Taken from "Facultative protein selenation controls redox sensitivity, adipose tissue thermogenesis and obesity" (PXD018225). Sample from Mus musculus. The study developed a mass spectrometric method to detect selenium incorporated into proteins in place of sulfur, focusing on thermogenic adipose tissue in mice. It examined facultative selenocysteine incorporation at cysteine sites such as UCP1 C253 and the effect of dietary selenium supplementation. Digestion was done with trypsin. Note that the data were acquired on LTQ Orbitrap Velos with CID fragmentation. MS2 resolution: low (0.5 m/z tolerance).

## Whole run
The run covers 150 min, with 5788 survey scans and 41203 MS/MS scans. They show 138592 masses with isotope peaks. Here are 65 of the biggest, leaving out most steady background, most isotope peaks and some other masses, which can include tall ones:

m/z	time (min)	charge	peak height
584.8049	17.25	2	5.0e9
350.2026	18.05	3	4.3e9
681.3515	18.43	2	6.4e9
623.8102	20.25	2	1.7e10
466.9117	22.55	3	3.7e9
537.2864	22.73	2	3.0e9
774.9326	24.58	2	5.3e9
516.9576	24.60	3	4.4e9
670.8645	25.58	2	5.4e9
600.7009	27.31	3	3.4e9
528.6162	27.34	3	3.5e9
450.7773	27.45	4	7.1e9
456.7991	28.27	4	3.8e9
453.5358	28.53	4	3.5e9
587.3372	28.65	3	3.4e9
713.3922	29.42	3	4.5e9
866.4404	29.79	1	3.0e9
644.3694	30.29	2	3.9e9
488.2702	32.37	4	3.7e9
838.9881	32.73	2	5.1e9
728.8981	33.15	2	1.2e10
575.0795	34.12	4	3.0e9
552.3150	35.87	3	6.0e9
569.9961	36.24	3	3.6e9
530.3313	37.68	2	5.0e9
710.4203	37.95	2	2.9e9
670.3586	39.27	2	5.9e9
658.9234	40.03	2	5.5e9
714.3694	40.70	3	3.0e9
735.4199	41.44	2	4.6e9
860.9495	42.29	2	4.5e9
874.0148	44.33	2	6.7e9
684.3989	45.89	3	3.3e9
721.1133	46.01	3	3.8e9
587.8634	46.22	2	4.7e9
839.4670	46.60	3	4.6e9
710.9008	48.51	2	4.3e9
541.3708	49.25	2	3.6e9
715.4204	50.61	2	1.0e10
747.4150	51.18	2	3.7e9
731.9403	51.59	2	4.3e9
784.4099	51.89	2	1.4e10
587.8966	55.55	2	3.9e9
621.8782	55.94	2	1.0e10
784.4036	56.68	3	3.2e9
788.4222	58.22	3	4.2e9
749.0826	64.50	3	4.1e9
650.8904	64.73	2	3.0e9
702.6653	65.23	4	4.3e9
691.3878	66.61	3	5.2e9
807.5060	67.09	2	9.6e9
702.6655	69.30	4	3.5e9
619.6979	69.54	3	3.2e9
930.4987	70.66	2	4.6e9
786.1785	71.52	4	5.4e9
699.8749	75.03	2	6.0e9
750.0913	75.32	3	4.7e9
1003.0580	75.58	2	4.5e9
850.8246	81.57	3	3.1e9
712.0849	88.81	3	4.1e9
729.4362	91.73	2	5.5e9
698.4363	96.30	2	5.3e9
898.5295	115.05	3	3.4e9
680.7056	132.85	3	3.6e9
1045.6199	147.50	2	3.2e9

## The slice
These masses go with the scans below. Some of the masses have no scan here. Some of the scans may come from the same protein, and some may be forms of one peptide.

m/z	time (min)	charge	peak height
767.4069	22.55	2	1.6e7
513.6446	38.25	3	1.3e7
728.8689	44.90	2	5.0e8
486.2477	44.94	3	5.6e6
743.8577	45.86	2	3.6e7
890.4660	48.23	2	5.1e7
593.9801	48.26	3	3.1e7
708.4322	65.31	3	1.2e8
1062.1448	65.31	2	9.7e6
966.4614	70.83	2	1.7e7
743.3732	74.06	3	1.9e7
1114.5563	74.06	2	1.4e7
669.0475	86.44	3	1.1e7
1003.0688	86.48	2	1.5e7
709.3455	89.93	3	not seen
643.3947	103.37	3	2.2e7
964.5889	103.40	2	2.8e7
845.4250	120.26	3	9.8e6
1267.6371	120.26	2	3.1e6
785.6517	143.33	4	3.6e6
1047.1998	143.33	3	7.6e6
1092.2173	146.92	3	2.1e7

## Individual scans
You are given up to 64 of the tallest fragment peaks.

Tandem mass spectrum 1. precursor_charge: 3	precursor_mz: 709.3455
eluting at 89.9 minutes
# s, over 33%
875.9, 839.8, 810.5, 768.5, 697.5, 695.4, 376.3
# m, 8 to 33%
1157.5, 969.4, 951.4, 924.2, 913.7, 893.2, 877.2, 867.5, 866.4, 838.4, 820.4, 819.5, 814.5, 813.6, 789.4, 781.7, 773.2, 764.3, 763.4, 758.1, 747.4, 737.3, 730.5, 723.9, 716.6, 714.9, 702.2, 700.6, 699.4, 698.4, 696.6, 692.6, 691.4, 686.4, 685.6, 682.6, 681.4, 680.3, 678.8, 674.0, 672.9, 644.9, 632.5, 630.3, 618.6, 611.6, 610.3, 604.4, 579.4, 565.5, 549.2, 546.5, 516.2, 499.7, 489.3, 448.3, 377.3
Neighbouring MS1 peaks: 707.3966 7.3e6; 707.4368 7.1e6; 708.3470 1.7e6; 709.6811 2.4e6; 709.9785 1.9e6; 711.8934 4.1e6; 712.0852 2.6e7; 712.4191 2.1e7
Labelled peaks:
448.3 y4
549.2 y5 +T
680.3 y6 +M
737.3 y7 +G
838.4 y8 +T
969.4 y9 +M
1157.5 b8
579.4 b8++
644.9 b9++ +M
695.4 b10++ +T
723.9 b11++ +G
789.4 b12++ +M
839.8 b13++ +T
875.9 b14++ +A
768.5 y14-H2O++
866.4 b14-H2O++
Likeliest peptide: (+229.16)-ITESIGC(+125.05)VMTGMTADSR (confidence 90%)

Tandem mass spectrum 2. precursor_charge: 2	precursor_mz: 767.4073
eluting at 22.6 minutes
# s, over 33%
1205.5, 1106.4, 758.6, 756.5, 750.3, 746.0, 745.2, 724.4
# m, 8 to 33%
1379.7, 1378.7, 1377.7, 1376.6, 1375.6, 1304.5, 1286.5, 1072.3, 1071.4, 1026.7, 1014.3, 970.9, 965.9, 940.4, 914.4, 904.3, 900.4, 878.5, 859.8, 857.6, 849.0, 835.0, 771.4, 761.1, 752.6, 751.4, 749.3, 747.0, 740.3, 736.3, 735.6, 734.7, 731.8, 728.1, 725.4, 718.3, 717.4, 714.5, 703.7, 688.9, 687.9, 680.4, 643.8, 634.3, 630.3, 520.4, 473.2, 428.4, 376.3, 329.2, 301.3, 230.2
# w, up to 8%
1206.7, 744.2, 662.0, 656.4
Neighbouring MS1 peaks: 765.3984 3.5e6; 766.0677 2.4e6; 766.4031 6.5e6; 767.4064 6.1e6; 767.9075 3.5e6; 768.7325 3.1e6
Labelled peaks:
376.3 y1 +K(+229.16)
520.4 y3 +GS
634.3 y4 +N
878.5 y6 +DE
1106.4 y7 +C(+125.05)
1205.5 y8 +V
329.2 b1 +(+229.16)-V
428.4 b2 +V
656.4 b3 +C(+125.05)
771.4 b4 +D
900.4 b5 +E
1014.3 b6 +N
1071.4 b7 +G
301.3 a1
758.6 precursor-H2O++
1206.7 y8 iso1
Likeliest peptide: (+229.16)-VVC(+125.05)DENGSK(+229.16) (confidence 99%)

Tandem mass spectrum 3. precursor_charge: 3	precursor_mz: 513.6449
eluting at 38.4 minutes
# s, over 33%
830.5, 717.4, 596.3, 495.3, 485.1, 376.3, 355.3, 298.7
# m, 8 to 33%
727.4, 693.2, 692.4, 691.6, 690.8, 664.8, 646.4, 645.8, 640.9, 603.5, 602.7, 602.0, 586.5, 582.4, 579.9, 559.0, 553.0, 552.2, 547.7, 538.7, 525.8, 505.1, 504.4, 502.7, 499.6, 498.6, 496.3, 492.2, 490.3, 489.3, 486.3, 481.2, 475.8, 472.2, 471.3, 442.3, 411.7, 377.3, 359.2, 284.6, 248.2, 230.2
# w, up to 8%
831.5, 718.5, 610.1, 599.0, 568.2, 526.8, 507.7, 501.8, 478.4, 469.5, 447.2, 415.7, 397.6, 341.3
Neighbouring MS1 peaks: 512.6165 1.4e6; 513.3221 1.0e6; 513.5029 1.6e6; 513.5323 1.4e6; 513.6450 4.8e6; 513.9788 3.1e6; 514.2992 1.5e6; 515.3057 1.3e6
Labelled peaks:
376.3 y1 +K(+229.16)
489.3 y2 +I
717.4 y3 +C(+125.05)
830.5 y4 +L
415.7 y4++
596.3 b4
298.7 b4++
355.3 b5++ +I
411.7 b6++ +L
525.8 b7++ +C(+125.05)
359.2 y3++ or y1-NH3
582.4 b8++ or y7-H2O++
507.7 precursor-H2O+++
377.3 y1 iso1
490.3 y2 iso1
718.5 y3 iso1
831.5 y4 iso1
Likeliest peptide: (+229.16)-AGTHILC(+125.05)IK(+229.16) (confidence 98%)

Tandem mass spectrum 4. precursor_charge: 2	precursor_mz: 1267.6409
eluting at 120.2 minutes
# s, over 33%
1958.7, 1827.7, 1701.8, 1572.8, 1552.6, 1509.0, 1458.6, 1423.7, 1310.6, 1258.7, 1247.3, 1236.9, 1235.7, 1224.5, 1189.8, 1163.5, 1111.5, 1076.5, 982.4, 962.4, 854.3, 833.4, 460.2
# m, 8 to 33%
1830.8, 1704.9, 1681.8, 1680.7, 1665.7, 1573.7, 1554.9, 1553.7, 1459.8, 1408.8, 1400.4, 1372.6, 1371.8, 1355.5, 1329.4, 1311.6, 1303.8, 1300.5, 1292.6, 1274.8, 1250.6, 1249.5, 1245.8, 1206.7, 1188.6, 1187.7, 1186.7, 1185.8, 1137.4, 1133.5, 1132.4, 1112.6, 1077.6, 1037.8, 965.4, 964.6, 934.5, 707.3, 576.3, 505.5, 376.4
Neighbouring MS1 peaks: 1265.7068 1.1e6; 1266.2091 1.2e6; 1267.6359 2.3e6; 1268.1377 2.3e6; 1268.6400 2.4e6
Labelled peaks:
376.4 y1 +K(+229.16)
576.3 y3 +AE
707.3 y4 +M
854.3 y5 +F
982.4 y6 +Q
1111.5 y7 +E
1224.5 y8 +L
1371.8 y9 +F
1458.6 y10 +S
1572.8 y11 +N
1701.8 y12 +E
1830.8 y13 +E
1037.8 y15++ +PF
460.2 b2 +(+229.16)-TE
833.4 b5 +PFE
962.4 b6 +E
1076.5 b7 +N
1163.5 b8 +S
1310.6 b9 +F
1423.7 b10 +L
1552.6 b11 +E
1680.7 b12 +Q
1827.7 b13 +F
1958.7 b14 +M
965.4 y6-NH3
1206.7 y8-H2O
1292.6 b9-H2O
934.5 a6
1258.7 precursor-H2O++
1077.6 b7 iso1
1112.6 y7 iso1
1311.6 b9 iso1
1372.6 y9 iso1
1459.8 y10 iso1
1553.7 b11 iso1
1573.7 y11 iso1
1681.8 b12 iso1
Likeliest peptide: (+229.16)-TEPFEENSFLEQFMAEK(+229.16) (confidence 99%)

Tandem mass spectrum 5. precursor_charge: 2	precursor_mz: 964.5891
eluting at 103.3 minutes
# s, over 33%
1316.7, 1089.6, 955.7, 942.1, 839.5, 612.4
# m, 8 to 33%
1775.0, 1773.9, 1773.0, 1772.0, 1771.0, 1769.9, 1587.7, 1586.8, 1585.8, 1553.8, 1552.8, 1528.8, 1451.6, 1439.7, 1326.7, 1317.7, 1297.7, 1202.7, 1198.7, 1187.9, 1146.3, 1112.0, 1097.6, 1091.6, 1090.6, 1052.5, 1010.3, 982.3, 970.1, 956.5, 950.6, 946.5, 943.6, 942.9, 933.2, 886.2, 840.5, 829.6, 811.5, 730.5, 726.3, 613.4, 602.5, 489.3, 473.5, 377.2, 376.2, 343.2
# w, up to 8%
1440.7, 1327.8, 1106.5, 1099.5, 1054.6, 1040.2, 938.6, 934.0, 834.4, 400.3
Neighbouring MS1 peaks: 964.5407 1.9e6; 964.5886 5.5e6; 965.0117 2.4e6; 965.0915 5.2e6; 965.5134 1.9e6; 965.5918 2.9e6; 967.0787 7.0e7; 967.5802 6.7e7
Labelled peaks:
376.2 y1 +K(+229.16)
489.3 y2 +L
602.5 y3 +I
730.5 y4 +Q
829.6 y5 +V
1089.6 y7 +PY
1202.7 y8 +L
1316.7 y9 +N
1528.8 y11 +PD
1585.8 y12 +G
343.2 b1 +(+229.16)-I
400.3 b2 +G
612.4 b4 +PD
726.3 b5 +N
839.5 b6 +L
1099.5 b8 +PY
1198.7 b9 +V
1326.7 b10 +Q
1439.7 b11 +I
1552.8 b12 +L
811.5 y5-H2O
955.7 precursor-H2O++
613.4 b4 iso1
840.5 b6 iso1
1090.6 y7 iso1
1317.7 y9 iso1
1327.8 b10 iso1
1440.7 b11 iso1
1553.8 b12 iso1
1586.8 y12 iso1
Likeliest peptide: (+229.16)-IGPDNLPYVQILK(+229.16) (confidence 99%)

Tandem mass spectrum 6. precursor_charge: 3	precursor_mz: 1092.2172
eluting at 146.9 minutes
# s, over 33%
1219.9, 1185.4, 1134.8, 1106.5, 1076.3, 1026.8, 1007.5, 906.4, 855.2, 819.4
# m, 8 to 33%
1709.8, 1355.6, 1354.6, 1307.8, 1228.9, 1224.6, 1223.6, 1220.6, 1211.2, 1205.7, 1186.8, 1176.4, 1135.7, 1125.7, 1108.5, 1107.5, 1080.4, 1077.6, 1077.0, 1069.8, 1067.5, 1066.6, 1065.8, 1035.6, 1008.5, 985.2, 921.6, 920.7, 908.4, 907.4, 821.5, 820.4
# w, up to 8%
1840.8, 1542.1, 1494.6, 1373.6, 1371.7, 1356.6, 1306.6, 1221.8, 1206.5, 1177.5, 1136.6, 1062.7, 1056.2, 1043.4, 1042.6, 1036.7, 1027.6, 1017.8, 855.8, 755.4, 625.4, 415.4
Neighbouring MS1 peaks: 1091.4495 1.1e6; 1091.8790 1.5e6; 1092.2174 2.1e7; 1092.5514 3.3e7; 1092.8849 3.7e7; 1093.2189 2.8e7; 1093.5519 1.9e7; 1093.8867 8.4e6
Labelled peaks:
819.4 y7
906.4 y8 +S
1007.5 y9 +T
1106.5 y10 +V
1205.7 y11 +V
1306.6 y12 +T
1026.8 y16++
415.4 b2 +(+229.16)-GQ
625.4 b4 +PL
1223.6 b9
1354.6 b10 +M
855.2 b11++ +K(+226.08)
920.7 b12++ +M
985.2 b13++ +E
1035.6 b14++ +T
1134.8 b16++ +VV
1185.4 b17++ +T
1228.9 b18++ +S
1076.3 b15-H2O++
1125.7 b16-H2O++
820.4 y7 iso1
907.4 y8 iso1
1008.5 y9 iso1
1107.5 y10 iso1
1224.6 b9 iso1
1355.6 b10 iso1
Likeliest peptide: (+229.16)-GQPLC(+125.05)VLSAMK(+226.08)METVVTSPM(+15.99)EGTIR (confidence 75%) / (+229.16)-GQPLC(+125.05)VLSAMK(+226.08)METVVTSP(+15.99)MEGTIR (confidence 10%)
Same sequence; the site is what is uncertain.

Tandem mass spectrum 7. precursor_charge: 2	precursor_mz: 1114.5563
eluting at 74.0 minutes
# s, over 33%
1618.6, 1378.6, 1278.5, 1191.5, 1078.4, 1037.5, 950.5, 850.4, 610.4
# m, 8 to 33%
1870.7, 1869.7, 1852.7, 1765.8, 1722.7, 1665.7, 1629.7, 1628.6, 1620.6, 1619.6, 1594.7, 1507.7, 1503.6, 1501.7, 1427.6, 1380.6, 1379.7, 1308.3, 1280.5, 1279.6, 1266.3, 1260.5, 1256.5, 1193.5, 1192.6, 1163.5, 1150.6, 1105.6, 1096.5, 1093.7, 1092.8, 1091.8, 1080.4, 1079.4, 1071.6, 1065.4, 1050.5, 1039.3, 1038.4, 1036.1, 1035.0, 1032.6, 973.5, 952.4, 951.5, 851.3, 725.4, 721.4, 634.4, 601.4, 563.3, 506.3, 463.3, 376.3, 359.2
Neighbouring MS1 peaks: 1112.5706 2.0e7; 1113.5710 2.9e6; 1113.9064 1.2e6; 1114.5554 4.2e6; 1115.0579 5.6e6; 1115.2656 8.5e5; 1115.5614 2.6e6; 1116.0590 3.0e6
Labelled peaks:
376.3 y1 +K(+229.16)
463.3 y2 +S
610.4 y3 +F
725.4 y4 +D
950.5 y6 +PQ
1037.5 y7 +S
1150.6 y8 +I
1378.6 y9 +C(+125.05)
1507.7 y10 +E
1594.7 y11 +S
1665.7 y12 +A
1722.7 y13 +G
1869.7 y14 +F
506.3 b2 +(+229.16)-EF
563.3 b3 +G
634.4 b4 +A
721.4 b5 +S
850.4 b6 +E
1078.4 b7 +C(+125.05)
1191.5 b8 +I
1278.5 b9 +S
1503.6 b11 +PQ
1618.6 b12 +D
1765.8 b13 +F
1852.7 b14 +S
1260.5 b9-H2O
1050.5 a7
1163.5 a8
359.2 b1 or y1-NH3
1105.6 precursor-H2O++
851.3 b6 iso1
951.5 y6 iso1
1038.4 y7 iso1
1079.4 b7 iso1
1192.6 b8 iso1
1279.6 b9 iso1
1379.7 y9 iso1
1619.6 b12 iso1
1870.7 y14 iso1
Likeliest peptide: (+229.16)-EFGASEC(+125.05)ISPQDFSK(+229.16) (confidence 99%)

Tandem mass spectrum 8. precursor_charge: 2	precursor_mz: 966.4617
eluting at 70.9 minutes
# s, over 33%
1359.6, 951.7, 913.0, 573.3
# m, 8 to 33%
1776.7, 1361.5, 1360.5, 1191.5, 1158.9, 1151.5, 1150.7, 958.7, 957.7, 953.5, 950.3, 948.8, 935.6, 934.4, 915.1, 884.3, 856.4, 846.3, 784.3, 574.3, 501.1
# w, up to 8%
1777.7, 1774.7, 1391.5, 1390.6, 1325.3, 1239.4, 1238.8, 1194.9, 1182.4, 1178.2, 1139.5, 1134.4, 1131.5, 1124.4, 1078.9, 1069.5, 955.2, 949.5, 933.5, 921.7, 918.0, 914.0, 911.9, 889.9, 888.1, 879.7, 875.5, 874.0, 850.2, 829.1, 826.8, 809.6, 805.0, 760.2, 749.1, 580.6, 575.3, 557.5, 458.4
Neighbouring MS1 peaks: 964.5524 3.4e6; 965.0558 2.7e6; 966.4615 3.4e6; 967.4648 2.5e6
Labelled peaks:
1134.4 y6
1191.5 y7 +G
1359.6 y9 +PA
573.3 b2 +(+229.16)-C(+125.05)D
1124.4 b7
1391.5 b9-H2O
933.5 a6
957.7 precursor-H2O++
574.3 b2 iso1
1360.5 y9 iso1
Likeliest peptide: (+229.16)-C(+125.05)DPAGYYC(+125.05)GFK(+229.16) (confidence 99%)

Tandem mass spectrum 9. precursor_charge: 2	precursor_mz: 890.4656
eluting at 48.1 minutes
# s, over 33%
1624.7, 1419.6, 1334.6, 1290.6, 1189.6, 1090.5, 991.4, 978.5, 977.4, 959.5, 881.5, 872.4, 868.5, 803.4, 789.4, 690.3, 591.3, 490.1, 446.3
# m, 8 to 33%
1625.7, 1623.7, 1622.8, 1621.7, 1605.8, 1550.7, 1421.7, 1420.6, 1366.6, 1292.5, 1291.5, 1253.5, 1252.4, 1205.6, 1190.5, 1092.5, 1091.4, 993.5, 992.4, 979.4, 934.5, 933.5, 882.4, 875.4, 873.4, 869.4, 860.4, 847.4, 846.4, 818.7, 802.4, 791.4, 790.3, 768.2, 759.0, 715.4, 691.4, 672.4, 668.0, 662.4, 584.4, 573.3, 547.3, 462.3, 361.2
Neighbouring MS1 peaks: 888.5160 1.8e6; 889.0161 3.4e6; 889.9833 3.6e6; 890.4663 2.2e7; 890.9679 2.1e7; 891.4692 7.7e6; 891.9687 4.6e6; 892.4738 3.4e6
Labelled peaks:
446.3 y4
803.4 y7 +PME
991.4 y9 +TS
1090.5 y10 +V
1189.6 y11 +V
1290.6 y12 +T
1419.6 y13 +E
361.2 b1 +(+229.16)-M
490.1 b2 +E
591.3 b3 +T
690.3 b4 +V
789.4 b5 +V
977.4 b7 +TS
1205.6 b9 +PM
1334.6 b10 +E
1605.8 b13 +GTI
573.3 b3-H2O
672.4 b4-H2O
872.4 b6-H2O
959.5 b7-H2O
462.3 a2
662.4 a4
881.5 precursor-H2O++
691.4 b4 iso1
790.3 b5 iso1
992.4 y9 iso1
1091.4 y10 iso1
1190.5 y11 iso1
1291.5 y12 iso1
1420.6 y13 iso1
Likeliest peptide: (+229.16)-METVVTSPMEGTIR (confidence 99%)

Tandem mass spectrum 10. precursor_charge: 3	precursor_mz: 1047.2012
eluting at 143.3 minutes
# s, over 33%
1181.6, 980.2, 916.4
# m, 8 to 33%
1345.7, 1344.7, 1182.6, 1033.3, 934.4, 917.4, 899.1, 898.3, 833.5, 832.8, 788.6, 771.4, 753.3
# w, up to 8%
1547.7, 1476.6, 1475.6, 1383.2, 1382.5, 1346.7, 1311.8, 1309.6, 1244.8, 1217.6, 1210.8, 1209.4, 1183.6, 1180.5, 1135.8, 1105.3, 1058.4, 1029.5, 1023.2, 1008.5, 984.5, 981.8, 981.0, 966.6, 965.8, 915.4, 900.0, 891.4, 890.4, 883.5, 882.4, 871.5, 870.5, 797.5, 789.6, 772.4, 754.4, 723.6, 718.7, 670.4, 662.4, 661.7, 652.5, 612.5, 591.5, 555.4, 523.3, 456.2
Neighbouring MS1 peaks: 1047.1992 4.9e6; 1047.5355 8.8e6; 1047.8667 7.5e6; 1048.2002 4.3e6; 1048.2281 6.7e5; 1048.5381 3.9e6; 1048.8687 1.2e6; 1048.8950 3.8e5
Labelled peaks:
523.3 y2 +FK(+229.16)
652.5 y3 +Q(+0.98)
723.6 y4 +A
870.5 y5 +F
1181.6 y8 +PDV
1344.7 y9 +Y
1475.6 y10 +M
882.4 b6
797.5 b13++
832.8 b14++ +A
898.3 b15++ +M
980.2 b16++ +Y
1244.8 b21++
788.6 b13-H2O++
871.5 y5 iso1
1182.6 y8 iso1
1345.7 y9 iso1
1476.6 y10 iso1
Likeliest peptide: (+229.16)-HGEEVTPEDVLSAAMYPDVFAQ(+0.98)FK(+229.16) (confidence 98%)

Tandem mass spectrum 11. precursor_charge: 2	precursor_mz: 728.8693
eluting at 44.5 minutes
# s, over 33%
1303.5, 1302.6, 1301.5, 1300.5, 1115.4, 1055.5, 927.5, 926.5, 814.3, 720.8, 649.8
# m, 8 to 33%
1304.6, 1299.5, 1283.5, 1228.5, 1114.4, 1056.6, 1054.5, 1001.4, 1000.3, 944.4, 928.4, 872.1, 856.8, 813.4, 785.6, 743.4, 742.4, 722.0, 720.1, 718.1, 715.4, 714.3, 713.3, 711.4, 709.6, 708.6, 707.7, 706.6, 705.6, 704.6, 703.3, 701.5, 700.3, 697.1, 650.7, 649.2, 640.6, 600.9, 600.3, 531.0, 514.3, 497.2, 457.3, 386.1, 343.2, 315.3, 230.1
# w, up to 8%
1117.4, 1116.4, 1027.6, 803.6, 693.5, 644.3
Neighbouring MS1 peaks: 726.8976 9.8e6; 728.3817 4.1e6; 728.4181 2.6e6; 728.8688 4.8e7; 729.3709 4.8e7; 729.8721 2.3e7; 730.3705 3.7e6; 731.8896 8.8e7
Labelled peaks:
644.3 y4
715.4 y5 +A
1000.3 y7 +GC(+125.05)
1114.4 y8 +N
343.2 b1 +(+229.16)-I
457.3 b2 +N
514.3 b3 +G
742.4 b4 +C(+125.05)
813.4 b5 +A
926.5 b6 +I
1054.5 b7 +Q
386.1 y2-NH3
497.2 b3-NH3
315.3 a1
720.1 precursor-H2O++
720.8 precursor-NH3++
Likeliest peptide: (+229.16)-INGC(+125.05)AIQC(+125.05)R (confidence 99%)

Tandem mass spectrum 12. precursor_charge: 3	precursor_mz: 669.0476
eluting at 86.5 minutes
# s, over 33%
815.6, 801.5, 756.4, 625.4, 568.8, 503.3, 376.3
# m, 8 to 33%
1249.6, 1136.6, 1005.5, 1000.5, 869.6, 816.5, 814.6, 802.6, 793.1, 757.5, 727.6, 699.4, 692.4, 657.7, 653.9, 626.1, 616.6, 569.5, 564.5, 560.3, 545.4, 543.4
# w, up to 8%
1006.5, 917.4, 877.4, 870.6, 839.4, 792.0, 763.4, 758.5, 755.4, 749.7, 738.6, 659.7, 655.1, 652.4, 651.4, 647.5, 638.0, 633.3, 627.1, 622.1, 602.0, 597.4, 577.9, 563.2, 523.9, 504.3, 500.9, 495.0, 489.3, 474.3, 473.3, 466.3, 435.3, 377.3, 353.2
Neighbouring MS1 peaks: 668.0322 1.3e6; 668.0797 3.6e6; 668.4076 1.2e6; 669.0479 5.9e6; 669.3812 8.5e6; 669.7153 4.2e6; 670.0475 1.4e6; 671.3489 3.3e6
Labelled peaks:
376.3 y1 +K(+229.16)
489.3 y2 +I
699.4 y4 +D(-18.01)L
756.4 y5 +G
869.6 y6 +L
435.3 y6++
1000.5 y7 +M
500.9 y7++
657.7 y10++ +ANQ
563.2 b3 +(+229.16)-AYV
692.4 b4 +E
763.4 b5 +A
877.4 b6 +N
1005.5 b7 +Q
503.3 b7++
1136.6 b8 +M
568.8 b8++
1249.6 b9 +L
625.4 b9++
653.9 b10++ +G
815.6 b13++ +D(-18.01)LI
377.3 y1 iso1
757.5 y5 iso1
870.6 y6 iso1
1006.5 b7 iso1
Likeliest peptide: (+229.16)-AYVEANQMLGD(-18.01)LIK(+229.16) (confidence 90%)

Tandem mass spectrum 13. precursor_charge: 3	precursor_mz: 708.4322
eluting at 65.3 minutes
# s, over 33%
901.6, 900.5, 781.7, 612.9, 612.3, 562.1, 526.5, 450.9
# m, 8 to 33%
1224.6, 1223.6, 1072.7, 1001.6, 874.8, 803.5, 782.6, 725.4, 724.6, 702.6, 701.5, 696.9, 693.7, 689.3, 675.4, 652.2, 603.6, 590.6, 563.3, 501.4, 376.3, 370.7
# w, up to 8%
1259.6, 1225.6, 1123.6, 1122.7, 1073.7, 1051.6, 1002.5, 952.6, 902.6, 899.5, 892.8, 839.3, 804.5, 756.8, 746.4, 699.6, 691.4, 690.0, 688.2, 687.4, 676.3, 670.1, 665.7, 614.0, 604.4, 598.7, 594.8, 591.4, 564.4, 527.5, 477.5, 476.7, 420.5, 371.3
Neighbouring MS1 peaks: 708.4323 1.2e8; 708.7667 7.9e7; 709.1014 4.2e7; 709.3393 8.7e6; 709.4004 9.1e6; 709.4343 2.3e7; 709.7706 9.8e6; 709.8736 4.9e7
Labelled peaks:
376.3 y1 +K(+229.16)
675.4 y3 +LW
746.4 y4 +A
803.5 y5 +G
900.5 y6 +P
450.9 y6++
1001.6 y7 +T
501.4 y7++
1072.7 y8 +A
370.7 b5++
952.6 b7 +VL
1051.6 b8 +V
526.5 b8++
1122.7 b9 +A
1223.6 b10 +T
612.3 b10++
689.3 b12++ +PG
725.4 b13++ +A
781.7 b14++ +L
874.8 b15++ +W
603.6 b10-H2O++
562.1 b9++ or y2
702.6 precursor-H2O+++
676.3 y3 iso1
804.5 y5 iso1
901.6 y6 iso1
1002.5 y7 iso1
1073.7 y8 iso1
1123.6 b9 iso1
Likeliest peptide: (+229.16)-RPAADVLVATPGALWK(+229.16) (confidence 99%)

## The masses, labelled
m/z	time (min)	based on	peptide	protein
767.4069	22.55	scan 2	(+229.16)-VVC(+125.05)DENGSK(+229.16)	Pabpc1
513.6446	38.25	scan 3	(+229.16)-AGTHILC(+125.05)IK(+229.16)	Pc
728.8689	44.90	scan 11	(+229.16)-INGC(+125.05)AIQC(+125.05)R	Pc
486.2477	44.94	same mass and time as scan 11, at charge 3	(+229.16)-INGC(+125.05)AIQC(+125.05)R	Pc
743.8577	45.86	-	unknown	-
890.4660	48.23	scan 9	(+229.16)-METVVTSPMEGTIR	Pc
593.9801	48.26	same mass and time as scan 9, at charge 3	(+229.16)-METVVTSPMEGTIR	Pc
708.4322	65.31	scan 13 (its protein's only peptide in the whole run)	(+229.16)-RPAADVLVATPGALWK(+229.16)	Ddx28 (rests on one peptide)
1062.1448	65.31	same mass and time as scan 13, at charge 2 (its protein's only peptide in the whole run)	(+229.16)-RPAADVLVATPGALWK(+229.16)	Ddx28 (rests on one peptide)
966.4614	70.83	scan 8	(+229.16)-C(+125.05)DPAGYYC(+125.05)GFK(+229.16)	Psma6
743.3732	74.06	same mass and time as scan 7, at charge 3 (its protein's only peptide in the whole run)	(+229.16)-EFGASEC(+125.05)ISPQDFSK(+229.16)	Adh5 (rests on one peptide)
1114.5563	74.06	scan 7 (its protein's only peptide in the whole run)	(+229.16)-EFGASEC(+125.05)ISPQDFSK(+229.16)	Adh5 (rests on one peptide)
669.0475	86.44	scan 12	(+229.16)-AYVEANQMLGD(-18.01)LIK(+229.16)	Pc
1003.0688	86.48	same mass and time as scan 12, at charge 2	(+229.16)-AYVEANQMLGD(-18.01)LIK(+229.16)	Pc
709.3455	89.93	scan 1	(+229.16)-ITESIGC(+125.05)VMTGMTADSR	Psma6
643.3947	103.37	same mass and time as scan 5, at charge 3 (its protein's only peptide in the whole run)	(+229.16)-IGPDNLPYVQILK(+229.16)	Fgfr1 (rests on one peptide)
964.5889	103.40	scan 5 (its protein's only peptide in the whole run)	(+229.16)-IGPDNLPYVQILK(+229.16)	Fgfr1 (rests on one peptide)
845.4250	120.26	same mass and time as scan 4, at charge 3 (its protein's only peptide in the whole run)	(+229.16)-TEPFEENSFLEQFMAEK(+229.16)	Nhej1 (rests on one peptide)
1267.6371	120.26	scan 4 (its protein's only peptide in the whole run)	(+229.16)-TEPFEENSFLEQFMAEK(+229.16)	Nhej1 (rests on one peptide)
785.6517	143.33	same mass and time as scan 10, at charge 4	(+229.16)-HGEEVTPEDVLSAAMYPDVFAQ(+0.98)FK(+229.16)	Pc
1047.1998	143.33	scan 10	(+229.16)-HGEEVTPEDVLSAAMYPDVFAQ(+0.98)FK(+229.16)	Pc
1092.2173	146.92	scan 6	(+229.16)-GQPLC(+125.05)VLSAMK(+226.08)METVVTSPM(+15.99)EGTIR (site uncertain)	Pc

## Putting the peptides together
- Scans 1 and 8: 2 peptides of Proteasome subunit alpha type-6 (Psma6, Q9QUM9). These scans cover residues 72-88 and 154-164 of its 246 residues.
- Scans 3, 6, 9, 10, 11 and 12: 6 peptides of Pyruvate carboxylase, mitochondrial (Pc, Q05920). These scans cover residues 369-377, 733-741, 893-906, 998-1021 and 1134-1158 of its 1178 residues.